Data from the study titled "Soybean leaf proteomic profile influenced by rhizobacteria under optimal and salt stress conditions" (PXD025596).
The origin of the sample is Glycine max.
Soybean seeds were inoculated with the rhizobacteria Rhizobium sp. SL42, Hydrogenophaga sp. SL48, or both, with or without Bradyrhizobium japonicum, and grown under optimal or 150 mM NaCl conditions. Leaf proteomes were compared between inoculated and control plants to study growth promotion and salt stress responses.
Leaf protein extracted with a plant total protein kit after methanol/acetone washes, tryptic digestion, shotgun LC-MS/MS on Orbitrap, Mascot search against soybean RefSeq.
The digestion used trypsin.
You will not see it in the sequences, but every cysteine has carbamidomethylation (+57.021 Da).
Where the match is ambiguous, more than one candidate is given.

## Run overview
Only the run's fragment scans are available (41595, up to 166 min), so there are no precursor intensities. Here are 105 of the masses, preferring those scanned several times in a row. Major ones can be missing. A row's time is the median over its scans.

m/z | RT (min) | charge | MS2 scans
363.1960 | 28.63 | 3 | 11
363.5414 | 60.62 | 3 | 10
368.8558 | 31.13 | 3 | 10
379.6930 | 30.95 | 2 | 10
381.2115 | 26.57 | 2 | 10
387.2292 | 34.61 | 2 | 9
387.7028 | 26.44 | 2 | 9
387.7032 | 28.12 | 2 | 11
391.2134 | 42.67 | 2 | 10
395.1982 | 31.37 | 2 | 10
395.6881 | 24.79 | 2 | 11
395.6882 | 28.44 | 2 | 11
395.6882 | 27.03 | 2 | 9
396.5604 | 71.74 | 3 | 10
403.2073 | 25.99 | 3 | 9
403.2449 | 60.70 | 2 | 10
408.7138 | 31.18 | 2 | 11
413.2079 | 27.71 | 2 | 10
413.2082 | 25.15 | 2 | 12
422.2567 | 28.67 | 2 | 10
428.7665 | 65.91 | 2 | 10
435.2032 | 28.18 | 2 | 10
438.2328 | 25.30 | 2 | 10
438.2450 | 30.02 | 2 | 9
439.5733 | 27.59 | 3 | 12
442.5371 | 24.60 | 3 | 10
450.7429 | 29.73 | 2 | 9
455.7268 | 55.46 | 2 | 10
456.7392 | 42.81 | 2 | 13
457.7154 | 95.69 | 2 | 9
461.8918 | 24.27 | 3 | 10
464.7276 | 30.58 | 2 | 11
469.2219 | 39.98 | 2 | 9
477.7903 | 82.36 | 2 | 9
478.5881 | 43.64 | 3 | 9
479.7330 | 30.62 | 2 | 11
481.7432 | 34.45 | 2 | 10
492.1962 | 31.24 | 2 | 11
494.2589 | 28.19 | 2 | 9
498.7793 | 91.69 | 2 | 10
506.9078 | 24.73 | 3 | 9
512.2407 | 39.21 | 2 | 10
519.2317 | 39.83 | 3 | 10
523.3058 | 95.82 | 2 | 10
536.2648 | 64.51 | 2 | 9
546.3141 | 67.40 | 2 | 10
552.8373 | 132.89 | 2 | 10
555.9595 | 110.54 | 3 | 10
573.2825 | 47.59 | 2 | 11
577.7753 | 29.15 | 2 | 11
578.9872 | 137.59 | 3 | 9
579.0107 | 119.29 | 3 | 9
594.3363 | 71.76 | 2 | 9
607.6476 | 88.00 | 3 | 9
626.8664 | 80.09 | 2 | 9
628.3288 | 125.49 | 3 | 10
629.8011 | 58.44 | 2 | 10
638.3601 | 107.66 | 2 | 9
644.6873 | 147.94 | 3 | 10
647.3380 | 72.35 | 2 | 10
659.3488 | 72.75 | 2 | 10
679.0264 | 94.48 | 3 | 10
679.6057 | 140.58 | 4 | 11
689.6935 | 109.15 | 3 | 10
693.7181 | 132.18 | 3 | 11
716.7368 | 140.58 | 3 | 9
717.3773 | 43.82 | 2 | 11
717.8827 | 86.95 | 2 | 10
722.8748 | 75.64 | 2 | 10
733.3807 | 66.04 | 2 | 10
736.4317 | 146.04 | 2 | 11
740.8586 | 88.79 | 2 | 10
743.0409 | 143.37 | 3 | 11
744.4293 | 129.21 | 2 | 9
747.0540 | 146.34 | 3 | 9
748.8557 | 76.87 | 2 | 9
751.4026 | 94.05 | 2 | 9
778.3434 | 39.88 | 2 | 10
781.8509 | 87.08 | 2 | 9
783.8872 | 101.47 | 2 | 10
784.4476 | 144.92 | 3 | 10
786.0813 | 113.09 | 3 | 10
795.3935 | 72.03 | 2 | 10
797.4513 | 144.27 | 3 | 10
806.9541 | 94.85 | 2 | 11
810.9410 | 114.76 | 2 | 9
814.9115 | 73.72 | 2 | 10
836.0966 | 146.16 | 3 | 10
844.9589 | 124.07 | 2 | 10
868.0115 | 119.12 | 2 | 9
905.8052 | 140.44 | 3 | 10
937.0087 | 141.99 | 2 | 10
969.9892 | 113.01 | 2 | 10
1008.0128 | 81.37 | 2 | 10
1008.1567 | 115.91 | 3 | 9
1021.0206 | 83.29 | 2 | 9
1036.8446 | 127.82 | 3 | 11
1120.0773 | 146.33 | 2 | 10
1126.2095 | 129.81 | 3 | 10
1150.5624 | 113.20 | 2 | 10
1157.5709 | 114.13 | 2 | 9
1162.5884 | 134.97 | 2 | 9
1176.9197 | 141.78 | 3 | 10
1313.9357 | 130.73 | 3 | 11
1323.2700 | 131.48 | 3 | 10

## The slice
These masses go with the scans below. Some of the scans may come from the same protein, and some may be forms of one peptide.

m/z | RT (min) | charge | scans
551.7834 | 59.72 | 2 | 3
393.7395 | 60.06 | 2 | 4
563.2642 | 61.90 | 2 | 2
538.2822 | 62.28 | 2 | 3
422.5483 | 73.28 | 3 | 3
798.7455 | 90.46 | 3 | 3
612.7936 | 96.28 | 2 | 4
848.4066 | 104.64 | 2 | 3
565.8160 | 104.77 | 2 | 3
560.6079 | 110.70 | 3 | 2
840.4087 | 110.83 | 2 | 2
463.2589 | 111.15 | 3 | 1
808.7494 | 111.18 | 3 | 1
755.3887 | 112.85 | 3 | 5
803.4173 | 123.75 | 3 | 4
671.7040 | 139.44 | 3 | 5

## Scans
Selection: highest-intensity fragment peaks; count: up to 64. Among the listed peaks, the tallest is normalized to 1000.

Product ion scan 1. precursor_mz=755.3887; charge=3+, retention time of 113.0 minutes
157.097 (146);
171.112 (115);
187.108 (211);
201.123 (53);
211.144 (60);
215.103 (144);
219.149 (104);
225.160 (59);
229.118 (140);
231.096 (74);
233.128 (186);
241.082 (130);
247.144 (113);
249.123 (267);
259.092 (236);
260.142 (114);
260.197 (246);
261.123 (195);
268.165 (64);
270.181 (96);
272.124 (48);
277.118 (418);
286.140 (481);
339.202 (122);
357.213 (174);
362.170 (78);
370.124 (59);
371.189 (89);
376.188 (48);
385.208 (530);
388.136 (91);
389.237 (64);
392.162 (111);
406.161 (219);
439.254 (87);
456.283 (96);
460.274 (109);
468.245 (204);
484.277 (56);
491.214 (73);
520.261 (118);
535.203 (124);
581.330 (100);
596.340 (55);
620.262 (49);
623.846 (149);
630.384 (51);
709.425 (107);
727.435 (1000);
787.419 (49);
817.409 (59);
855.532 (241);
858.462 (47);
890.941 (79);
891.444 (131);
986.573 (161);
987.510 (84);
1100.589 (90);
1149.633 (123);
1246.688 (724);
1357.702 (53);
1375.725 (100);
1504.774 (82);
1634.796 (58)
Shortlist:
1. VGLDVFEEEPYMKPGLAELK [confident]
Peak assignments:
* 260.197 = y2
* 389.237 = y3
* 460.274 = y4
* 630.384 = y6
* 727.435 = y7
* 855.532 = y8
* 986.573 = y9
* 1149.633 = y10
* 1246.688 = y11
* 623.846 = y11(2+)
* 1375.725 = y12
* 1504.774 = y13
* 817.409 = y14(2+)
* 890.941 = y15(2+)
* 157.097 = b2
* 270.181 = b3
* 385.208 = b4
* 484.277 = b5
* 709.425 = y7-H2O
* 357.213 = a4
* 456.283 = a5
* 171.112 = GL internal
* 187.108 = DV-CO internal
* 201.123 = LD-CO internal
* 215.103 = DV internal
* 219.149 = VF-CO internal
* 229.118 = LD internal
* 231.096 = EE-CO internal
* 233.128 = PY-CO internal
* 241.082 = EE-H2O internal
* 247.144 = VF internal
* 249.123 = FE-CO internal
* 259.092 = EE internal
* 260.142 = MK internal
* 261.123 = PY internal
* 268.165 = PGL internal
* 277.118 = FE internal
* 286.140 = GLD internal
* 339.202 = PGLA internal
* 362.170 = DVF internal
* 370.124 = EEE-H2O internal
* 376.188 = VFE internal
* 388.136 = EEE internal
* 392.162 = PYM internal
* 406.161 = FEE internal
* 468.245 = PGLAE internal
* 491.214 = DVFE internal
* 520.261 = PYMK internal
* 535.203 = FEEE internal
* 581.330 = PGLAEL internal
* 891.444 = y15(2+) iso1

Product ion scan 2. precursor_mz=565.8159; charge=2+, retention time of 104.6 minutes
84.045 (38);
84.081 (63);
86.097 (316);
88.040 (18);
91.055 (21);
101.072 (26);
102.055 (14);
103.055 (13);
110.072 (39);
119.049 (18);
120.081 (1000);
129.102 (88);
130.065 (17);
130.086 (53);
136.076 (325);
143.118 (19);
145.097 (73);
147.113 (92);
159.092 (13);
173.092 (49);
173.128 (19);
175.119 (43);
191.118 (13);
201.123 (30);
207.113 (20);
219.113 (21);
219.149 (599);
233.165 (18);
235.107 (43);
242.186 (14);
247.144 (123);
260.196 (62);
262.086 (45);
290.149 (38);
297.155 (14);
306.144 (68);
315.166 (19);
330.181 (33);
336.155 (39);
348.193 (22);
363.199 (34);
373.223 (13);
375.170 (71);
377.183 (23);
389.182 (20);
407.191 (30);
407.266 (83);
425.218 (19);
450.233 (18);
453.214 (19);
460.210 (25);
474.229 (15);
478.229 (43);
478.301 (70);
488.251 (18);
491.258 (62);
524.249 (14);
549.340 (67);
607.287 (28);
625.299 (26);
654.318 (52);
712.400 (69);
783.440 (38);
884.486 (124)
Shortlist:
1. FVTAYAAFLK [confident]
Peak assignments:
* 147.113 = y1
* 260.196 = y2
* 407.266 = y3
* 478.301 = y4
* 549.340 = y5
* 712.400 = y6
* 783.440 = y7
* 884.486 = y8
* 247.144 = b2
* 348.193 = b3
* 129.102 = y1-H2O
* 130.086 = y1-NH3
* 242.186 = y2-H2O
* 330.181 = b3-H2O
* 219.149 = a2
* 145.097 = TA-CO internal
* 173.092 = TA internal
* 173.128 = VT-CO internal
* 191.118 = AF-CO internal
* 201.123 = VT internal
* 207.113 = AY-CO internal
* 219.113 = AF internal
* 235.107 = AY internal
* 290.149 = AAF internal
* 306.144 = AYA internal
* 336.155 = TAY internal
* 377.183 = AYAA internal
* 407.191 = TAYA internal
* 453.214 = YAAF internal
* 84.081 = immonium K-NH3
* 86.097 = immonium L/I
* 120.081 = immonium F
* 136.076 = immonium Y

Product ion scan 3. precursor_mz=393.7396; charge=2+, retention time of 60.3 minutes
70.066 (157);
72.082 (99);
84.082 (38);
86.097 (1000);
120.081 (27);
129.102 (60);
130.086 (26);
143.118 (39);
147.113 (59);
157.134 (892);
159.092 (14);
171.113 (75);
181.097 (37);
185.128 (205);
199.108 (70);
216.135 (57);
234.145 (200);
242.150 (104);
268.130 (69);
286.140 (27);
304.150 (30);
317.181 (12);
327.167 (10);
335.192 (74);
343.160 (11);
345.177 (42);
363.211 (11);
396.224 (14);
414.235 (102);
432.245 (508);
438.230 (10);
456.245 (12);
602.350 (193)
Shortlist:
1. ALGLPTSK [confident]
Peak assignments:
* 147.113 = y1
* 234.145 = y2
* 335.192 = y3
* 432.245 = y4
* 602.350 = y6
* 185.128 = b2
* 242.150 = b3
* 129.102 = y1-H2O
* 130.086 = y1-NH3
* 216.135 = y2-H2O
* 317.181 = y3-H2O
* 414.235 = y4-H2O
* 157.134 = a2
* 143.118 = LG-CO internal
* 171.113 = LG internal
* 181.097 = PT-H2O internal
* 199.108 = PT internal
* 268.130 = PTS-H2O internal
* 286.140 = PTS internal
* 70.066 = immonium P
* 84.082 = immonium K-NH3
* 86.097 = immonium L/I

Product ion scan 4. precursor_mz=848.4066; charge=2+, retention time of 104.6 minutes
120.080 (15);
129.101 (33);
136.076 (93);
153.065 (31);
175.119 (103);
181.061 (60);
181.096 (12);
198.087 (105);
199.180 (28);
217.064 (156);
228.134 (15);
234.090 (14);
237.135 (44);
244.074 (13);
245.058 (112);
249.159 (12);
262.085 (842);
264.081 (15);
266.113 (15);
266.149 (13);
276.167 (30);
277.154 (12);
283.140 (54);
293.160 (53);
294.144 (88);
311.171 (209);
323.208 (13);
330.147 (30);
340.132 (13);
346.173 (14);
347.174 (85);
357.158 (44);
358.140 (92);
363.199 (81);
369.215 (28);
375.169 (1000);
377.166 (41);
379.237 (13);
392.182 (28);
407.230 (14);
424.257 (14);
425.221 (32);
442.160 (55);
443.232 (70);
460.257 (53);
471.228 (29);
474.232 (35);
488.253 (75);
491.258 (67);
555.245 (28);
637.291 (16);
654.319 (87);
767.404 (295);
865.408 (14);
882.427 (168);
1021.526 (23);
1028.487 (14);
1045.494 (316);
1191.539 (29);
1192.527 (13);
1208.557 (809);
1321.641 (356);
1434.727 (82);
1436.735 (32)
Shortlist:
1. M(ox)NLIYYDLYQSTR [confident]
Peak assignments:
* 175.119 = y1
* 276.167 = y2
* 363.199 = y3
* 491.258 = y4
* 654.319 = y5
* 767.404 = y6
* 882.427 = y7
* 1045.494 = y8
* 1208.557 = y9
* 1321.641 = y10
* 1434.727 = y11
* 262.085 = b2
* 375.169 = b3
* 488.253 = b4
* 346.173 = y3-NH3
* 474.232 = y4-NH3
* 637.291 = y5-NH3
* 865.408 = y7-NH3
* 1191.539 = y9-NH3
* 198.087 = b2-CH4SO
* 244.074 = b2-H2O
* 245.058 = b2-NH3
* 311.171 = b3-CH4SO
* 357.158 = b3-H2O
* 358.140 = b3-NH3
* 424.257 = b4-CH4SO
* 471.228 = b4-NH3
* 234.090 = a2
* 347.174 = a3
* 460.257 = a4
* 228.134 = NL internal
* 249.159 = IY-CO internal
* 277.154 = IY internal
* 392.182 = YDL internal
* 442.160 = YYD internal
* 555.245 = IYYD internal
* 136.076 = immonium Y

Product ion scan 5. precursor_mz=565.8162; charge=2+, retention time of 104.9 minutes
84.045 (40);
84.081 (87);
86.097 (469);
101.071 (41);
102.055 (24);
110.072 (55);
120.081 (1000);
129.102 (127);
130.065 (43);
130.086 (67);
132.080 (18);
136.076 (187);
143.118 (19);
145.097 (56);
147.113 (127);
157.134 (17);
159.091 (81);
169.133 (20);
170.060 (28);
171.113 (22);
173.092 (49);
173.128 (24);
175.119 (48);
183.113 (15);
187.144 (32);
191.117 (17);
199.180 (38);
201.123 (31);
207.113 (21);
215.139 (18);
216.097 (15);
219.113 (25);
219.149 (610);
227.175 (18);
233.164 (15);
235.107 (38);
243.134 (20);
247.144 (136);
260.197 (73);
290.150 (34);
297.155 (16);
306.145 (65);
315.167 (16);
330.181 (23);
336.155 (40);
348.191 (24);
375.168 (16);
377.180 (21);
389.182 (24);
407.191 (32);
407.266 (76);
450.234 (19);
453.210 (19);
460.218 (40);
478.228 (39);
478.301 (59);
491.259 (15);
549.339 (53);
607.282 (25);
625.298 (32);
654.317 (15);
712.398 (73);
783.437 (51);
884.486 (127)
The same precursor as scan 2 and at about the same time. The peaks in common include scan 2's y1, y2, y3, y4, y5, y6, y7 and y8.
Shortlist:
1. FVTAYAAFLK [confident]
Peak assignments:
* 147.113 = y1
* 260.197 = y2
* 407.266 = y3
* 478.301 = y4
* 549.339 = y5
* 712.398 = y6
* 783.437 = y7
* 884.486 = y8
* 247.144 = b2
* 348.191 = b3
* 129.102 = y1-H2O
* 130.086 = y1-NH3
* 330.181 = b3-H2O
* 219.149 = a2
* 145.097 = TA-CO internal
* 173.092 = TA internal
* 173.128 = VT-CO internal
* 183.113 = VT-H2O internal
* 191.117 = AF-CO internal
* 201.123 = VT internal
* 207.113 = AY-CO internal
* 219.113 = AF internal
* 235.107 = AY internal
* 290.150 = AAF internal
* 306.145 = AYA internal
* 336.155 = TAY internal
* 377.180 = AYAA internal
* 407.191 = TAYA internal
* 453.210 = YAAF internal
* 84.081 = immonium K-NH3
* 86.097 = immonium L/I
* 120.081 = immonium F
* 136.076 = immonium Y

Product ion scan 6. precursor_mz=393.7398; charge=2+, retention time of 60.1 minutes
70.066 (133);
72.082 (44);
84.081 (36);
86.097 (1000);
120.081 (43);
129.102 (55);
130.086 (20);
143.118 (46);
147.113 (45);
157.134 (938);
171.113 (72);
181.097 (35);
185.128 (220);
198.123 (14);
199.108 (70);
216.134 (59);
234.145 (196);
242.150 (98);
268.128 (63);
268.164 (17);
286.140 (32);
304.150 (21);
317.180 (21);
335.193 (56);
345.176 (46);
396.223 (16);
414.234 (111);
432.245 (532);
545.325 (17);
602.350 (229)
Same precursor as scan 3 and at about the same time. Shared peaks include that scan's b2, b3, y1, y2, y3, y4 and y6.
Shortlist:
1. ALGLPTSK [confident]
Peak assignments:
* 147.113 = y1
* 234.145 = y2
* 335.193 = y3
* 432.245 = y4
* 545.325 = y5
* 602.350 = y6
* 185.128 = b2
* 242.150 = b3
* 129.102 = y1-H2O
* 130.086 = y1-NH3
* 216.134 = y2-H2O
* 317.180 = y3-H2O
* 414.234 = y4-H2O
* 157.134 = a2
* 143.118 = LG-CO internal
* 171.113 = LG internal
* 181.097 = PT-H2O internal
* 199.108 = PT internal
* 268.128 = PTS-H2O internal
* 268.164 = GLP internal
* 286.140 = PTS internal
* 70.066 = immonium P
* 84.081 = immonium K-NH3
* 86.097 = immonium L/I

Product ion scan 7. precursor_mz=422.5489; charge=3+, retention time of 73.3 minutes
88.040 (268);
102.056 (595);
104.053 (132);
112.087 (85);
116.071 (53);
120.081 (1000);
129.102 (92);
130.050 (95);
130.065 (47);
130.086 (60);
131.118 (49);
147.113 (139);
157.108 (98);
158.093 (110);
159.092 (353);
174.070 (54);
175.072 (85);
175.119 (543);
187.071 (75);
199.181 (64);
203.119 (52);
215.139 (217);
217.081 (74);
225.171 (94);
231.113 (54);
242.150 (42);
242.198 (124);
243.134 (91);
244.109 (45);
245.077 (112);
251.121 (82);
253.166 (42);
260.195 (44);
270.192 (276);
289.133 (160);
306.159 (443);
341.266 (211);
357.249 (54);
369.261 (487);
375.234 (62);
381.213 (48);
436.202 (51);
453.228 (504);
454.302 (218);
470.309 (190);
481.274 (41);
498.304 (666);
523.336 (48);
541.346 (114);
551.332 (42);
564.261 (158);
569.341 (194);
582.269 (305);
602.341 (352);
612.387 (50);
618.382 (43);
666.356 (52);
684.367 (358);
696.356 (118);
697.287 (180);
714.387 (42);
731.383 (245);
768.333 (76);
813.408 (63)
Shortlist:
1. RIVEADEFMR [confident]
Peak assignments:
* 175.119 = y1
* 306.159 = y2
* 453.228 = y3
* 582.269 = y4
* 768.333 = y6
* 270.192 = b2
* 369.261 = b3
* 498.304 = b4
* 569.341 = b5
* 684.367 = b6
* 813.408 = b7
* 157.108 = y1-H2O
* 158.093 = y1-NH3
* 289.133 = y2-NH3
* 436.202 = y3-NH3
* 564.261 = y4-H2O
* 253.166 = b2-NH3
* 481.274 = b4-NH3
* 551.332 = b5-H2O
* 666.356 = b6-H2O
* 242.198 = a2
* 341.266 = a3
* 470.309 = a4
* 541.346 = a5
* 187.071 = AD internal
* 217.081 = DE-CO internal
* 245.077 = DE internal
* 88.040 = immonium D
* 102.056 = immonium E
* 104.053 = immonium M
* 112.087 = immonium R-NH3
* 120.081 = immonium F

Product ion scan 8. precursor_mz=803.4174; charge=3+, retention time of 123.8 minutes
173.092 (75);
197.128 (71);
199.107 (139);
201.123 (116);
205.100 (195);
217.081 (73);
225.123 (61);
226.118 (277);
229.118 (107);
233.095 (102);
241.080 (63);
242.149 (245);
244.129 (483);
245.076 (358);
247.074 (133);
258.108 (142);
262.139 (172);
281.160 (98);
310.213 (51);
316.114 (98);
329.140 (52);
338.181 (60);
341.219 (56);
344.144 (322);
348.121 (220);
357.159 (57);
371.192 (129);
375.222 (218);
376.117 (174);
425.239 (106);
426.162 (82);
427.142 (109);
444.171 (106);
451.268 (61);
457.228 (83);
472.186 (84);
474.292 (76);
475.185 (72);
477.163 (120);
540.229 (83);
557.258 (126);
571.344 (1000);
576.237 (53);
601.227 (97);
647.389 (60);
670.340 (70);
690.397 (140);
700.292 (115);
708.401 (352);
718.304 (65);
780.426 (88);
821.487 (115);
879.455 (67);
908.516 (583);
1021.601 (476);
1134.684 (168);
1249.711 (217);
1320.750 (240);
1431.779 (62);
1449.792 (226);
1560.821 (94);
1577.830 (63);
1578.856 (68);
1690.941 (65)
Shortlist:
1. AATMDEVLQEADIISLHPVLDK [confident]
Peak assignments:
* 262.139 = y2
* 375.222 = y3
* 474.292 = y4
* 571.344 = y5
* 708.401 = y6
* 821.487 = y7
* 908.516 = y8
* 1021.601 = y9
* 1134.684 = y10
* 1249.711 = y11
* 1320.750 = y12
* 1449.792 = y13
* 1690.941 = y15
* 244.129 = b3
* 718.304 = b7
* 690.397 = y6-H2O
* 1431.779 = y13-H2O
* 1560.821 = y14-NH3
* 780.426 = y14-H2O(2+)
* 226.118 = b3-H2O
* 357.159 = b4-H2O
* 472.186 = b5-H2O
* 601.227 = b6-H2O
* 700.292 = b7-H2O
* 173.092 = AT internal
* 197.128 = PV internal
* 201.123 = IS internal
* 205.100 = TM-CO internal
* 217.081 = DE-CO internal
* 229.118 = EV internal
* 233.095 = TM internal
* 242.149 = LQ internal
* 245.076 = DE internal
* 247.074 = MD internal
* 258.108 = QE internal
* 310.213 = PVL internal
* 316.114 = EAD internal
* 338.181 = SLH internal
* 341.219 = VLQ internal
* 344.144 = DEV internal
* 348.121 = TMD internal
* 371.192 = LQE internal
* 376.117 = MDE internal
* 425.239 = PVLD internal
* 444.171 = QEAD internal
* 451.268 = ISLH internal
* 457.228 = DEVL internal
* 475.185 = MDEV internal
* 477.163 = TMDE internal

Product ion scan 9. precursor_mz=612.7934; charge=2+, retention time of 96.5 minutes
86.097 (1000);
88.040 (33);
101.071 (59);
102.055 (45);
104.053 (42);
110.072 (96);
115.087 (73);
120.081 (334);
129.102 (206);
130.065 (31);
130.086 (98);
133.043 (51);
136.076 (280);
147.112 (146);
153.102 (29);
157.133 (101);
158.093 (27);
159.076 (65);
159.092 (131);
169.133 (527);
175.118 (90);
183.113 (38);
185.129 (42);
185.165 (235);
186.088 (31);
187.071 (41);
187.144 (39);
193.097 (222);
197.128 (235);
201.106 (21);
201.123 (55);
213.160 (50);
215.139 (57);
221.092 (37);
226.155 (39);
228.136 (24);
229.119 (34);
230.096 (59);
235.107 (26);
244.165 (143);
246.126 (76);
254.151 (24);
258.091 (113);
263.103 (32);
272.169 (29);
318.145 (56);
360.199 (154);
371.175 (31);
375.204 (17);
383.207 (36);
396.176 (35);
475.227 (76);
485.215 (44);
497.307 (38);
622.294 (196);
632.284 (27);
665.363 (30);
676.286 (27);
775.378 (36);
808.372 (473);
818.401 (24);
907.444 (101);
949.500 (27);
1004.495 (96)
Shortlist:
1. GYPVWFDANR [confident]
Peak assignments:
* 175.118 = y1
* 360.199 = y3
* 475.227 = y4
* 622.294 = y5
* 808.372 = y6
* 907.444 = y7
* 1004.495 = y8
* 221.092 = b2
* 318.145 = b3
* 158.093 = y1-NH3
* 396.176 = y6-NH3(2+)
* 193.097 = a2
* 383.207 = PVW internal
* 88.040 = immonium D
* 120.081 = immonium F
* 136.076 = immonium Y
* 159.092 = immonium W

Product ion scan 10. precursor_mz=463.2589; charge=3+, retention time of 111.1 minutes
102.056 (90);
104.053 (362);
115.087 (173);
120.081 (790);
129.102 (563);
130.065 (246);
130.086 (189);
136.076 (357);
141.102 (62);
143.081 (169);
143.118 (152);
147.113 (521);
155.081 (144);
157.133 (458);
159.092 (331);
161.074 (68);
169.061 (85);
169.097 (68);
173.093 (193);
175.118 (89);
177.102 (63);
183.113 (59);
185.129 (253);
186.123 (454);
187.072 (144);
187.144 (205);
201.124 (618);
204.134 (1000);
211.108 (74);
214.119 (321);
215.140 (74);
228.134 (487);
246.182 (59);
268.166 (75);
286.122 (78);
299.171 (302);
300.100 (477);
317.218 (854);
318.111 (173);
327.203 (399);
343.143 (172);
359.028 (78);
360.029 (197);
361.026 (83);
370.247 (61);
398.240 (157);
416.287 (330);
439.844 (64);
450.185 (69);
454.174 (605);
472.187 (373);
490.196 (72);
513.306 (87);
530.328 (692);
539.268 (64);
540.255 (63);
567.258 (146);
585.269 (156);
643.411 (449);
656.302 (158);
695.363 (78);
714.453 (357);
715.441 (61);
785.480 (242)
Shortlist:
1. EGMATLAALNVLGK [confident]
Peak assignments:
* 147.113 = y1
* 204.134 = y2
* 317.218 = y3
* 416.287 = y4
* 530.328 = y5
* 643.411 = y6
* 714.453 = y7
* 785.480 = y8
* 187.072 = b2
* 318.111 = b3
* 490.196 = b5
* 129.102 = y1-H2O
* 130.086 = y1-NH3
* 186.123 = y2-H2O
* 513.306 = y5-NH3
* 169.061 = b2-H2O
* 300.100 = b3-H2O
* 472.187 = b5-H2O
* 585.269 = b6-H2O
* 656.302 = b7-H2O
* 102.056 = a1
* 115.087 = AA-CO internal
* 143.081 = AA internal
* 155.081 = AT-H2O internal
* 157.133 = LA-CO internal
* 173.093 = AT internal
* 185.129 = LA internal
* 187.144 = TL-CO internal
* 214.119 = NV internal
* 215.140 = TL internal
* 228.134 = LN internal
* 299.171 = ALN internal
* 327.203 = LNV internal
* 398.240 = ALNV internal
* 104.053 = immonium M

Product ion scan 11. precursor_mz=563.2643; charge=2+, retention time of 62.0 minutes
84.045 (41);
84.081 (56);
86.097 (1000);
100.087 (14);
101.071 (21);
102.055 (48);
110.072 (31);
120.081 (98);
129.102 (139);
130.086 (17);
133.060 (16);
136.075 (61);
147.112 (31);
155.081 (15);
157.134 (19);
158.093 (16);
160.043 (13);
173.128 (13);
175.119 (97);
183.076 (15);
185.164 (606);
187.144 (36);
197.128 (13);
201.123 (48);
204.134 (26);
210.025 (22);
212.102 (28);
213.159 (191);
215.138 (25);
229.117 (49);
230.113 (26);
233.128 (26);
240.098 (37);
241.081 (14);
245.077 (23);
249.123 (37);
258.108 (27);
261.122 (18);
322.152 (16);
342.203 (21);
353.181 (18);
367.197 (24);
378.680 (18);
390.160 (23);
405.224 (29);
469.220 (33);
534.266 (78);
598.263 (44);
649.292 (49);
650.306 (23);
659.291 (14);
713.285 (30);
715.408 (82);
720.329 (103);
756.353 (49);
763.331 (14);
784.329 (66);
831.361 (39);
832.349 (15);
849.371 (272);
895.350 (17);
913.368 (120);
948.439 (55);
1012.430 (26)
Shortlist:
1. IVEADEFM(ox)R [confident]
Peak assignments:
* 175.119 = y1
* 322.152 = y2
* 469.220 = y3
* 598.263 = y4
* 713.285 = y5
* 784.329 = y6
* 913.368 = y7
* 1012.430 = y8
* 213.159 = b2
* 342.203 = b3
* 158.093 = y1-NH3
* 405.224 = y3-CH4SO
* 534.266 = y4-CH4SO
* 649.292 = y5-CH4SO
* 720.329 = y6-CH4SO
* 849.371 = y7-CH4SO
* 895.350 = y7-H2O
* 948.439 = y8-CH4SO
* 185.164 = a2
* 201.123 = VE-CO internal
* 229.117 = VE internal
* 245.077 = DE internal
* 84.045 = immonium E-H2O
* 86.097 = immonium L/I
* 102.055 = immonium E
* 120.081 = immonium F

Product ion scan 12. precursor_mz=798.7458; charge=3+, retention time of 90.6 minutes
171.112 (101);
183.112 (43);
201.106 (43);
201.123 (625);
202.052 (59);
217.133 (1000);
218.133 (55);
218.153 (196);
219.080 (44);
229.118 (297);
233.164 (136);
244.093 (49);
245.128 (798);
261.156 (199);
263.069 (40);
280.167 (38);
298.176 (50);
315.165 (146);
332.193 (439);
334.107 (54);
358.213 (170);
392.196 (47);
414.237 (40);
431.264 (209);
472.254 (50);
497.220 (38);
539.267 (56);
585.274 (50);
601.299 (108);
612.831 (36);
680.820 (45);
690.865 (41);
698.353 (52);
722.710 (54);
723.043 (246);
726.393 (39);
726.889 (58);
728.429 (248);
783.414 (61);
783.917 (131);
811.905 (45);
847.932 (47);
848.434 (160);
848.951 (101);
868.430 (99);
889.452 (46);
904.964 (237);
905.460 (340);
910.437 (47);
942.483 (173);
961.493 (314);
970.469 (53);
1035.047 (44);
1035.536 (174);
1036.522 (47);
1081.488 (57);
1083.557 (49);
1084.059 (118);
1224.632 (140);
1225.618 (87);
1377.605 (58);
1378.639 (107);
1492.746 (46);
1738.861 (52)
Shortlist:
1. VEPFLNENARPPAACPSIVNAK [confident]
Peak assignments:
* 218.153 = y2
* 332.193 = y3
* 431.264 = y4
* 728.429 = y7
* 1224.632 = y12
* 612.831 = y12(2+)
* 690.865 = y13(2+)
* 726.393 = y14(2+)
* 783.414 = y15(2+)
* 847.932 = y16(2+)
* 904.964 = y17(2+)
* 961.493 = y18(2+)
* 1035.047 = y19(2+)
* 1083.557 = y20(2+)
* 722.710 = y20(3+)
* 229.118 = b2
* 315.165 = y3-NH3
* 414.237 = y4-NH3
* 942.483 = y9-NH3
* 201.123 = a2
* 298.176 = a3
* 358.213 = PFL internal
* 472.254 = PFLN internal
* 497.220 = PPAAC internal
* 601.299 = PFLNE internal
* 726.889 = y14(2+) iso1
* 905.460 = y17(2+) iso1
* 1084.059 = y20(2+) iso1

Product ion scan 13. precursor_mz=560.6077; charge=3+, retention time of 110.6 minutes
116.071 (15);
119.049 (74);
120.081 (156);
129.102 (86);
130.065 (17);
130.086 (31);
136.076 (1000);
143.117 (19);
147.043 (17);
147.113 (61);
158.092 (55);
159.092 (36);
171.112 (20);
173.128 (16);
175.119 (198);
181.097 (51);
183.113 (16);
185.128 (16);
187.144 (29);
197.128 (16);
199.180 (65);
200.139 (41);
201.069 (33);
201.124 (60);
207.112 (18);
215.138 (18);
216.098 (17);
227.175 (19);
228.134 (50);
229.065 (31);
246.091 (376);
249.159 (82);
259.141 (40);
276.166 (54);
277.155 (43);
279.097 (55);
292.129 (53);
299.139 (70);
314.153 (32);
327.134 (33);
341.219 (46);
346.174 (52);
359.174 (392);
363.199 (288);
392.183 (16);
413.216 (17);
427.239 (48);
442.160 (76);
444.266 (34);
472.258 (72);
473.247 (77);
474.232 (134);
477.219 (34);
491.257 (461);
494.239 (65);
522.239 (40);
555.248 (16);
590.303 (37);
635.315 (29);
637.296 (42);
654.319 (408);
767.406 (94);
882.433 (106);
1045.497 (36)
Against scan 4, this peptide measures about 16.00 Da lighter. Shared peaks include scan 4's y1, y2, y3, y4, y5, y6, y7 and y8. Shifted by that mass: scan 4's b2 to 246.091, b3 to 359.174, b4 to 472.258.
Shortlist:
1. MNLIYYDLYQSTR [confident]
Peak assignments:
* 175.119 = y1
* 276.166 = y2
* 363.199 = y3
* 491.257 = y4
* 654.319 = y5
* 767.406 = y6
* 882.433 = y7
* 1045.497 = y8
* 246.091 = b2
* 359.174 = b3
* 472.258 = b4
* 635.315 = b5
* 158.092 = y1-NH3
* 259.141 = y2-NH3
* 346.174 = y3-NH3
* 473.247 = y4-H2O
* 474.232 = y4-NH3
* 637.296 = y5-NH3
* 229.065 = b2-NH3
* 444.266 = a4
* 199.180 = LI-CO internal
* 200.139 = NL-CO internal
* 216.098 = QS internal
* 227.175 = LI internal
* 228.134 = NL internal
* 249.159 = IY-CO internal
* 277.155 = IY internal
* 279.097 = YD internal
* 292.129 = YQ internal
* 299.139 = YY-CO internal
* 327.134 = YY internal
* 341.219 = NLI internal
* 392.183 = YDL internal
* 442.160 = YYD internal
* 555.248 = IYYD internal
* 136.076 = immonium Y

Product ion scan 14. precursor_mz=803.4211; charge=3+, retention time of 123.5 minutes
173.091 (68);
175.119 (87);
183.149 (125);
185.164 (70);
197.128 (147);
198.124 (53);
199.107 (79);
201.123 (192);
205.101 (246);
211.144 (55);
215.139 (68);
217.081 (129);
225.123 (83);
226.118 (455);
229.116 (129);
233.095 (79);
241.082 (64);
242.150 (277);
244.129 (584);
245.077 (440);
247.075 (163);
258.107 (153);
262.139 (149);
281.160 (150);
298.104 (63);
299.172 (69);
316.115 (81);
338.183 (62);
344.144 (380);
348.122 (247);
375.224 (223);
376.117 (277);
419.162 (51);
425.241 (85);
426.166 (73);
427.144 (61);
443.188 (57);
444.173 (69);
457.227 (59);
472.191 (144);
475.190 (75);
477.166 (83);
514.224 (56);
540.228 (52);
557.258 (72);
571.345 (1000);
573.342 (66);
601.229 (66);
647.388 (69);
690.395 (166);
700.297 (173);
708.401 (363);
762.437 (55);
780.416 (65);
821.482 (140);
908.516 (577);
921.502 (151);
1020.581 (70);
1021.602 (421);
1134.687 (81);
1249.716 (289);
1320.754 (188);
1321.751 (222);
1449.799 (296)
The same precursor as scan 8 and at about the same time. The peaks in common include scan 8's y6, y7, y8, y9, y10, y11, y12 and y13.
Shortlist:
1. AATMDEVLQEADIISLHPVLDK [confident]
Peak assignments:
* 262.139 = y2
* 375.224 = y3
* 571.345 = y5
* 708.401 = y6
* 821.482 = y7
* 908.516 = y8
* 1021.602 = y9
* 1134.687 = y10
* 1249.716 = y11
* 1320.754 = y12
* 1449.799 = y13
* 244.129 = b3
* 690.395 = y6-H2O
* 780.416 = y14-H2O(2+)
* 226.118 = b3-H2O
* 472.191 = b5-H2O
* 601.229 = b6-H2O
* 700.297 = b7-H2O
* 173.091 = AT internal
* 197.128 = PV internal
* 201.123 = IS internal
* 205.101 = TM-CO internal
* 217.081 = DE-CO internal
* 229.116 = EV internal
* 233.095 = TM internal
* 242.150 = LQ internal
* 245.077 = DE internal
* 247.075 = MD internal
* 258.107 = QE internal
* 298.104 = EAD-H2O internal
* 316.115 = EAD internal
* 338.183 = SLH internal
* 344.144 = DEV internal
* 348.122 = TMD internal
* 376.117 = MDE internal
* 419.162 = ATMD internal
* 425.241 = PVLD internal
* 444.173 = QEAD internal
* 457.227 = DEVL internal
* 477.166 = TMDE internal
* 1321.751 = y12 iso1

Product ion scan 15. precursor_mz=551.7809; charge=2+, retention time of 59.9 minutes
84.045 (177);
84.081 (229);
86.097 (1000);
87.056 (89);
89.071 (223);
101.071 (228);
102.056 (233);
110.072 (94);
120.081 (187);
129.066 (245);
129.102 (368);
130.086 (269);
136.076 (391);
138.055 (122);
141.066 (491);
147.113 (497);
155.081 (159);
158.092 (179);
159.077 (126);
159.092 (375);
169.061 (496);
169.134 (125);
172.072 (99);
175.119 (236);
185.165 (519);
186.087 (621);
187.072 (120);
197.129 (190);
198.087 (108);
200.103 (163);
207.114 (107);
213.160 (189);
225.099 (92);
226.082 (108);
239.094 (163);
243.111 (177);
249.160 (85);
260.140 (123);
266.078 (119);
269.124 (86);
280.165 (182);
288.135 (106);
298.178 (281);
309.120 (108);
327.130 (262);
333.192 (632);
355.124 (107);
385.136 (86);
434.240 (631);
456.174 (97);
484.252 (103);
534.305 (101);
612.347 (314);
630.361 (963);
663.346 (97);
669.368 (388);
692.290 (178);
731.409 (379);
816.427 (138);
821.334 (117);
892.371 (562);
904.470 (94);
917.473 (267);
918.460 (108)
Shortlist:
1. ANGETPVTWK [confident]
Peak assignments:
* 147.113 = y1
* 333.192 = y2
* 434.240 = y3
* 630.361 = y5
* 731.409 = y6
* 917.473 = y8
* 186.087 = b2
* 243.111 = b3
* 129.102 = y1-H2O
* 130.086 = y1-NH3
* 612.347 = y5-H2O
* 169.061 = b2-NH3
* 225.099 = b3-H2O
* 226.082 = b3-NH3
* 355.124 = b4-NH3
* 456.174 = b5-NH3
* 158.092 = a2
* 280.165 = TPV-H2O internal
* 298.178 = TPV internal
* 484.252 = PVTW internal
* 84.045 = immonium E-H2O
* 84.081 = immonium K-NH3
* 87.056 = immonium N
* 102.056 = immonium E
* 159.092 = immonium W

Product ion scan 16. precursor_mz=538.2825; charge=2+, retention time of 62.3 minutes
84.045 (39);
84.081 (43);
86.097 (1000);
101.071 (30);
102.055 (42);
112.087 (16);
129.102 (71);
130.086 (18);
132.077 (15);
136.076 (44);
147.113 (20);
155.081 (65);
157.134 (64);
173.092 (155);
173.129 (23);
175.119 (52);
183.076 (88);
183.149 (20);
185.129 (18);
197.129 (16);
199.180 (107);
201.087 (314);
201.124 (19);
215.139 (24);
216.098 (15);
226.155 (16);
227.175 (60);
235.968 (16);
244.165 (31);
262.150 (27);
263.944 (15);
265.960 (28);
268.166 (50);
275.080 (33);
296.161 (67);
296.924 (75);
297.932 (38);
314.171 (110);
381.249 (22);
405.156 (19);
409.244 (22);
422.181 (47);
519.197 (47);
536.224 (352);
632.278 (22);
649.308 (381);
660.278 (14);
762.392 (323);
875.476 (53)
Shortlist:
1. EAILINCSR [confident]
Peak assignments:
* 175.119 = y1
* 262.150 = y2
* 422.181 = y3
* 536.224 = y4
* 649.308 = y5
* 762.392 = y6
* 875.476 = y7
* 201.087 = b2
* 314.171 = b3
* 405.156 = y3-NH3
* 519.197 = y4-NH3
* 632.278 = y5-NH3
* 183.076 = b2-H2O
* 296.161 = b3-H2O
* 409.244 = b4-H2O
* 102.055 = a1
* 173.092 = a2
* 157.134 = AI-CO internal
* 185.129 = AI internal
* 199.180 = IL-CO internal
* 227.175 = IL internal
* 275.080 = NC internal
* 84.045 = immonium E-H2O
* 86.097 = immonium L/I
* 112.087 = immonium R-NH3

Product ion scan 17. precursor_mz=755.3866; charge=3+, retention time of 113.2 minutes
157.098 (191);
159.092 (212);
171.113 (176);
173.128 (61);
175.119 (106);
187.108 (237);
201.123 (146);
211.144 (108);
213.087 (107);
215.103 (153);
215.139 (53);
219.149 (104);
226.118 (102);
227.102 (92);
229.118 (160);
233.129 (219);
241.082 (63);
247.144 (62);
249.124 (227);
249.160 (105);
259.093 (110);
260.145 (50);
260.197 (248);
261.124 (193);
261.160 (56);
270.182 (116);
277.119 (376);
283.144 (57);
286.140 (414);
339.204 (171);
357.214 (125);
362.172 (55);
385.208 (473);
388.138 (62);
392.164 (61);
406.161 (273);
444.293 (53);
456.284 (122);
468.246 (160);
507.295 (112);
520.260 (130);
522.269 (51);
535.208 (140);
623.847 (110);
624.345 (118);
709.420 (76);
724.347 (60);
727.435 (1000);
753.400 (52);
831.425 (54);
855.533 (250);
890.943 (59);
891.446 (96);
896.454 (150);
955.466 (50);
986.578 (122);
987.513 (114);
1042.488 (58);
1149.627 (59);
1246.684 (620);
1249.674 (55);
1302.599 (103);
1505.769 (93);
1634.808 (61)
The same precursor as scan 1 and at about the same time. The peaks in common include that scan's y2, y7, y8, y9, y10, y11, y11(2+) and y15(2+).
Shortlist:
1. VGLDVFEEEPYMKPGLAELK [confident]
Peak assignments:
* 260.197 = y2
* 727.435 = y7
* 855.533 = y8
* 986.578 = y9
* 1149.627 = y10
* 1246.684 = y11
* 623.847 = y11(2+)
* 890.943 = y15(2+)
* 157.098 = b2
* 270.182 = b3
* 385.208 = b4
* 709.420 = y7-H2O
* 357.214 = a4
* 286.140 = GLD internal
* 339.204 = PGLA internal
* 362.172 = DVF internal
* 388.138 = EEE internal
* 392.164 = PYM internal
* 406.161 = FEE internal
* 468.246 = PGLAE internal
* 520.260 = PYMK internal
* 535.208 = FEEE internal
* 624.345 = y11(2+) iso1
* 891.446 = y15(2+) iso1

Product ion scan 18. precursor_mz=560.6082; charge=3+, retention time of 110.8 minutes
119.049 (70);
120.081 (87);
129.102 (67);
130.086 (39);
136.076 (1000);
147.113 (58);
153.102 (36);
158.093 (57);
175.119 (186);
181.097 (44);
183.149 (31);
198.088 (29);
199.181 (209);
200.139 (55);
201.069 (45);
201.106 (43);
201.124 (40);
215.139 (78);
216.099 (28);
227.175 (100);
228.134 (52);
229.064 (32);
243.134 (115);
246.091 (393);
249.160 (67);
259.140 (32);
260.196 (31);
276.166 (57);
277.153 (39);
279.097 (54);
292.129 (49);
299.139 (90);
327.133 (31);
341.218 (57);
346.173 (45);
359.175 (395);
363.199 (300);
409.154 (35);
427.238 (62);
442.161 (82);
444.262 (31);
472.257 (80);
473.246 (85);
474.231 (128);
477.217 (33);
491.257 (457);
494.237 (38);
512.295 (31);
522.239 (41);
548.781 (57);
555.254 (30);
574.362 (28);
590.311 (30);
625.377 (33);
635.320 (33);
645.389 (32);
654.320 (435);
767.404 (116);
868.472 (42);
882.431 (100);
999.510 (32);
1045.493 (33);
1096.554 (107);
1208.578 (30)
The same precursor as scan 13 and at about the same time. The peaks in common include scan 13's y1, y2, y3, y4, y5, y6, y7 and y8.
Shortlist:
1. MNLIYYDLYQSTR [confident]
Peak assignments:
* 175.119 = y1
* 276.166 = y2
* 363.199 = y3
* 491.257 = y4
* 654.320 = y5
* 767.404 = y6
* 882.431 = y7
* 1045.493 = y8
* 246.091 = b2
* 359.175 = b3
* 472.257 = b4
* 635.320 = b5
* 158.093 = y1-NH3
* 259.140 = y2-NH3
* 346.173 = y3-NH3
* 473.246 = y4-H2O
* 474.231 = y4-NH3
* 229.064 = b2-NH3
* 444.262 = a4
* 198.088 = QS-H2O internal
* 199.181 = LI-CO internal
* 200.139 = NL-CO internal
* 216.099 = QS internal
* 227.175 = LI internal
* 228.134 = NL internal
* 249.160 = IY-CO internal
* 277.153 = IY internal
* 279.097 = YD internal
* 292.129 = YQ internal
* 299.139 = YY-CO internal
* 327.133 = YY internal
* 341.218 = NLI internal
* 442.161 = YYD internal
* 136.076 = immonium Y

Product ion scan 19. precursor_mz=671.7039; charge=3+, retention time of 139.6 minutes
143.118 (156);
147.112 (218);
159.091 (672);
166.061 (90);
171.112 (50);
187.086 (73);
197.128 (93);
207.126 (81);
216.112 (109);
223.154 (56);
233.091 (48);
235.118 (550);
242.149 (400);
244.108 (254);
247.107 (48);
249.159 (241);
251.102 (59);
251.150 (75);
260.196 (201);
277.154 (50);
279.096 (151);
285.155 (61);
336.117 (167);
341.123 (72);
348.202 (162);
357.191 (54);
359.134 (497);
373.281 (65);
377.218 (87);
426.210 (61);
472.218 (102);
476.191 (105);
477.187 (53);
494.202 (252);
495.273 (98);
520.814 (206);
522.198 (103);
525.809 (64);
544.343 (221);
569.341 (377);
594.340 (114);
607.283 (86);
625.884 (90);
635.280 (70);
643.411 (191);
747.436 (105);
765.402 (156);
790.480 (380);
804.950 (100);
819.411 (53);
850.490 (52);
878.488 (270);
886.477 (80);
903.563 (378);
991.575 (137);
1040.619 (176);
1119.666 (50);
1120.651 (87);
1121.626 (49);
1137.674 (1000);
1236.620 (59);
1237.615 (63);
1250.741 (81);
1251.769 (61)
Shortlist:
1. AGLYDGWLPHLFVGNLLK [confident]
Peak assignments:
* 147.112 = y1
* 260.196 = y2
* 373.281 = y3
* 544.343 = y5
* 643.411 = y6
* 790.480 = y7
* 903.563 = y8
* 1040.619 = y9
* 520.814 = y9(2+)
* 1137.674 = y10
* 569.341 = y10(2+)
* 625.884 = y11(2+)
* 747.436 = y13(2+)
* 804.950 = y14(2+)
* 886.477 = y15(2+)
* 242.149 = b3
* 1120.651 = y10-NH3
* 143.118 = GL-CO internal
* 171.112 = GL internal
* 207.126 = PH-CO internal
* 216.112 = GW-CO internal
* 223.154 = HL-CO internal
* 235.118 = PH internal
* 244.108 = GW internal
* 249.159 = LY-CO internal
* 251.102 = YD-CO internal
* 251.150 = HL internal
* 277.154 = LY internal
* 279.096 = YD internal
* 285.155 = GNL internal
* 336.117 = YDG internal
* 348.202 = LPH internal
* 357.191 = GWL internal
* 359.134 = DGW internal
* 472.218 = DGWL internal
* 495.273 = PHLF internal
* 522.198 = YDGW internal
* 594.340 = PHLFV internal
* 159.091 = immonium W

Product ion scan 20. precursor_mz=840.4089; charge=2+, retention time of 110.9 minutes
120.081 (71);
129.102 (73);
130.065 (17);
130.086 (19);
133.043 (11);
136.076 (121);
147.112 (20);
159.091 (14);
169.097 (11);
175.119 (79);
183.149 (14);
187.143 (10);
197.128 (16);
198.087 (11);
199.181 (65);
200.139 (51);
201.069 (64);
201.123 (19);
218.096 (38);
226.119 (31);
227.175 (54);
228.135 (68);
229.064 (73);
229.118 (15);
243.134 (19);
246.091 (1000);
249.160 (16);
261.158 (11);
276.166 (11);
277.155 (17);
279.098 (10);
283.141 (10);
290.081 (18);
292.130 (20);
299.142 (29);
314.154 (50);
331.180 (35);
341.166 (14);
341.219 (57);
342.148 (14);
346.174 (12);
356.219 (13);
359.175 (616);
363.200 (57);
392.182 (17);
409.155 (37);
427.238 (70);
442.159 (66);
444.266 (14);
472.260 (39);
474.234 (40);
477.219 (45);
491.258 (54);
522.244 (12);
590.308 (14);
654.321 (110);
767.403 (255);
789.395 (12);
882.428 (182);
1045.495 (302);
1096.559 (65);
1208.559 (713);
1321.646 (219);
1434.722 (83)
Same neutral mass as scan 18, in a different charge state and at about the same time. Recurring here: scan 18's y1, y2, y3, y4, y5, y6, y7 and y8.
Shortlist:
1. MNLIYYDLYQSTR [confident]
Peak assignments:
* 175.119 = y1
* 276.166 = y2
* 363.200 = y3
* 491.258 = y4
* 654.321 = y5
* 767.403 = y6
* 882.428 = y7
* 1045.495 = y8
* 1208.559 = y9
* 1321.646 = y10
* 1434.722 = y11
* 246.091 = b2
* 359.175 = b3
* 472.260 = b4
* 346.174 = y3-NH3
* 474.234 = y4-NH3
* 229.064 = b2-NH3
* 341.166 = b3-H2O
* 342.148 = b3-NH3
* 218.096 = a2
* 331.180 = a3
* 444.266 = a4
* 199.181 = LI-CO internal
* 200.139 = NL-CO internal
* 201.123 = DL-CO internal
* 227.175 = LI internal
* 228.135 = NL internal
* 229.118 = DL internal
* 249.160 = IY-CO internal
* 277.155 = IY internal
* 279.098 = YD internal
* 292.130 = YQ internal
* 341.219 = NLI internal
* 392.182 = YDL internal
* 442.159 = YYD internal
* 136.076 = immonium Y

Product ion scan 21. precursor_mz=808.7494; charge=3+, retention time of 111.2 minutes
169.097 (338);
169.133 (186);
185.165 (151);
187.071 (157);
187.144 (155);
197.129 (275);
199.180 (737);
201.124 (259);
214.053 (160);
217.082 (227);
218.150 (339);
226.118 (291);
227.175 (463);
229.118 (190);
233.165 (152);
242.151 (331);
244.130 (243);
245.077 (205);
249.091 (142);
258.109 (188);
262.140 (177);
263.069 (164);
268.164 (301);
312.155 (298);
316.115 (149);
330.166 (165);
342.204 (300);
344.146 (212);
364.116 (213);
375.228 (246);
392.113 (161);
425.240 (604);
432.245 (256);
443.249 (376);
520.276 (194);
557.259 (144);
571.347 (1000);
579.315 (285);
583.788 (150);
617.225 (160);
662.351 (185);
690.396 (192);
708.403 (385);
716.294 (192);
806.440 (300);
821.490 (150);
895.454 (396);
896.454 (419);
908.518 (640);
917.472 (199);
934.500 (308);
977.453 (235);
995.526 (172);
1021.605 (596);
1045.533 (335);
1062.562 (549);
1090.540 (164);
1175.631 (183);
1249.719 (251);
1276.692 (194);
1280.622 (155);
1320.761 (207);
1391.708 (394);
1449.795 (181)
Compared with scan 14, the neutral mass is about 15.98 Da heavier. Recurring here: that scan's y5, y6, y7, y8, y9, y11, y12 and y13.
Shortlist:
1. AATM(ox)DEVLQEADIISLHPVLDK [confident]
Peak assignments:
* 262.140 = y2
* 375.228 = y3
* 571.347 = y5
* 708.403 = y6
* 821.490 = y7
* 908.518 = y8
* 1021.605 = y9
* 1249.719 = y11
* 1320.761 = y12
* 1449.795 = y13
* 244.130 = b3
* 690.396 = y6-H2O
* 226.118 = b3-H2O
* 617.225 = b6-H2O
* 716.294 = b7-H2O
* 316.115 = EAD internal
* 342.204 = EVL internal
* 344.146 = DEV internal
* 364.116 = TM(ox)D internal
* 392.113 = M(ox)DE internal
* 425.240 = PVLD internal

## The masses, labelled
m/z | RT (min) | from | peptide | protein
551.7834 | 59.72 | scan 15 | ANGETPVTWK | glycerate dehydrogenase (Q84SM7)
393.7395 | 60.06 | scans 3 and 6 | ALGLPTSK | glycerate dehydrogenase (Q84SM7)
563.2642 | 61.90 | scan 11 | IVEADEFM(ox)R | glycerate dehydrogenase (Q84SM7)
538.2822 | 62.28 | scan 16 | EAILINCSR | glycerate dehydrogenase (Q84SM7)
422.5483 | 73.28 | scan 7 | RIVEADEFMR | glycerate dehydrogenase (Q84SM7)
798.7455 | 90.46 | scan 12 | VEPFLNENARPPAACPSIVNAK | glycerate dehydrogenase (Q84SM7)
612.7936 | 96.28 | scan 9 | GYPVWFDANR | glycerate dehydrogenase (Q84SM7)
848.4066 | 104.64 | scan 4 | M(ox)NLIYYDLYQSTR | glycerate dehydrogenase (Q84SM7)
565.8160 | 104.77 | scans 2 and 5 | FVTAYAAFLK | glycerate dehydrogenase (Q84SM7)
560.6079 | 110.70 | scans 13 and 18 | MNLIYYDLYQSTR | glycerate dehydrogenase (Q84SM7)
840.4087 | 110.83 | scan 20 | MNLIYYDLYQSTR | glycerate dehydrogenase (Q84SM7)
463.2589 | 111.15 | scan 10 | EGMATLAALNVLGK | glycerate dehydrogenase (Q84SM7)
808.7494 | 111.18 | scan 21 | AATM(ox)DEVLQEADIISLHPVLDK | glycerate dehydrogenase (Q84SM7)
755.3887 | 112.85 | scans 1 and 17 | VGLDVFEEEPYMKPGLAELK | glycerate dehydrogenase (Q84SM7)
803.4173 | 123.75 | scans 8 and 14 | AATMDEVLQEADIISLHPVLDK | glycerate dehydrogenase (Q84SM7)
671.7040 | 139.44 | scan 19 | AGLYDGWLPHLFVGNLLK | glycerate dehydrogenase (Q84SM7)

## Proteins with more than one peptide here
- Scans 1, 2, 3, 4, 5, 6, 7, 8, 9, 10, 11, 12, 13, 14, 15, 16, 17, 18, 19, 20 and 21: 13 peptides of glycerate dehydrogenase (Q84SM7). These scans cover residues 137-164, 190-202, 206-225, 227-248, 265-273, 294-313, 330-343 and 346-385 of its 386 residues.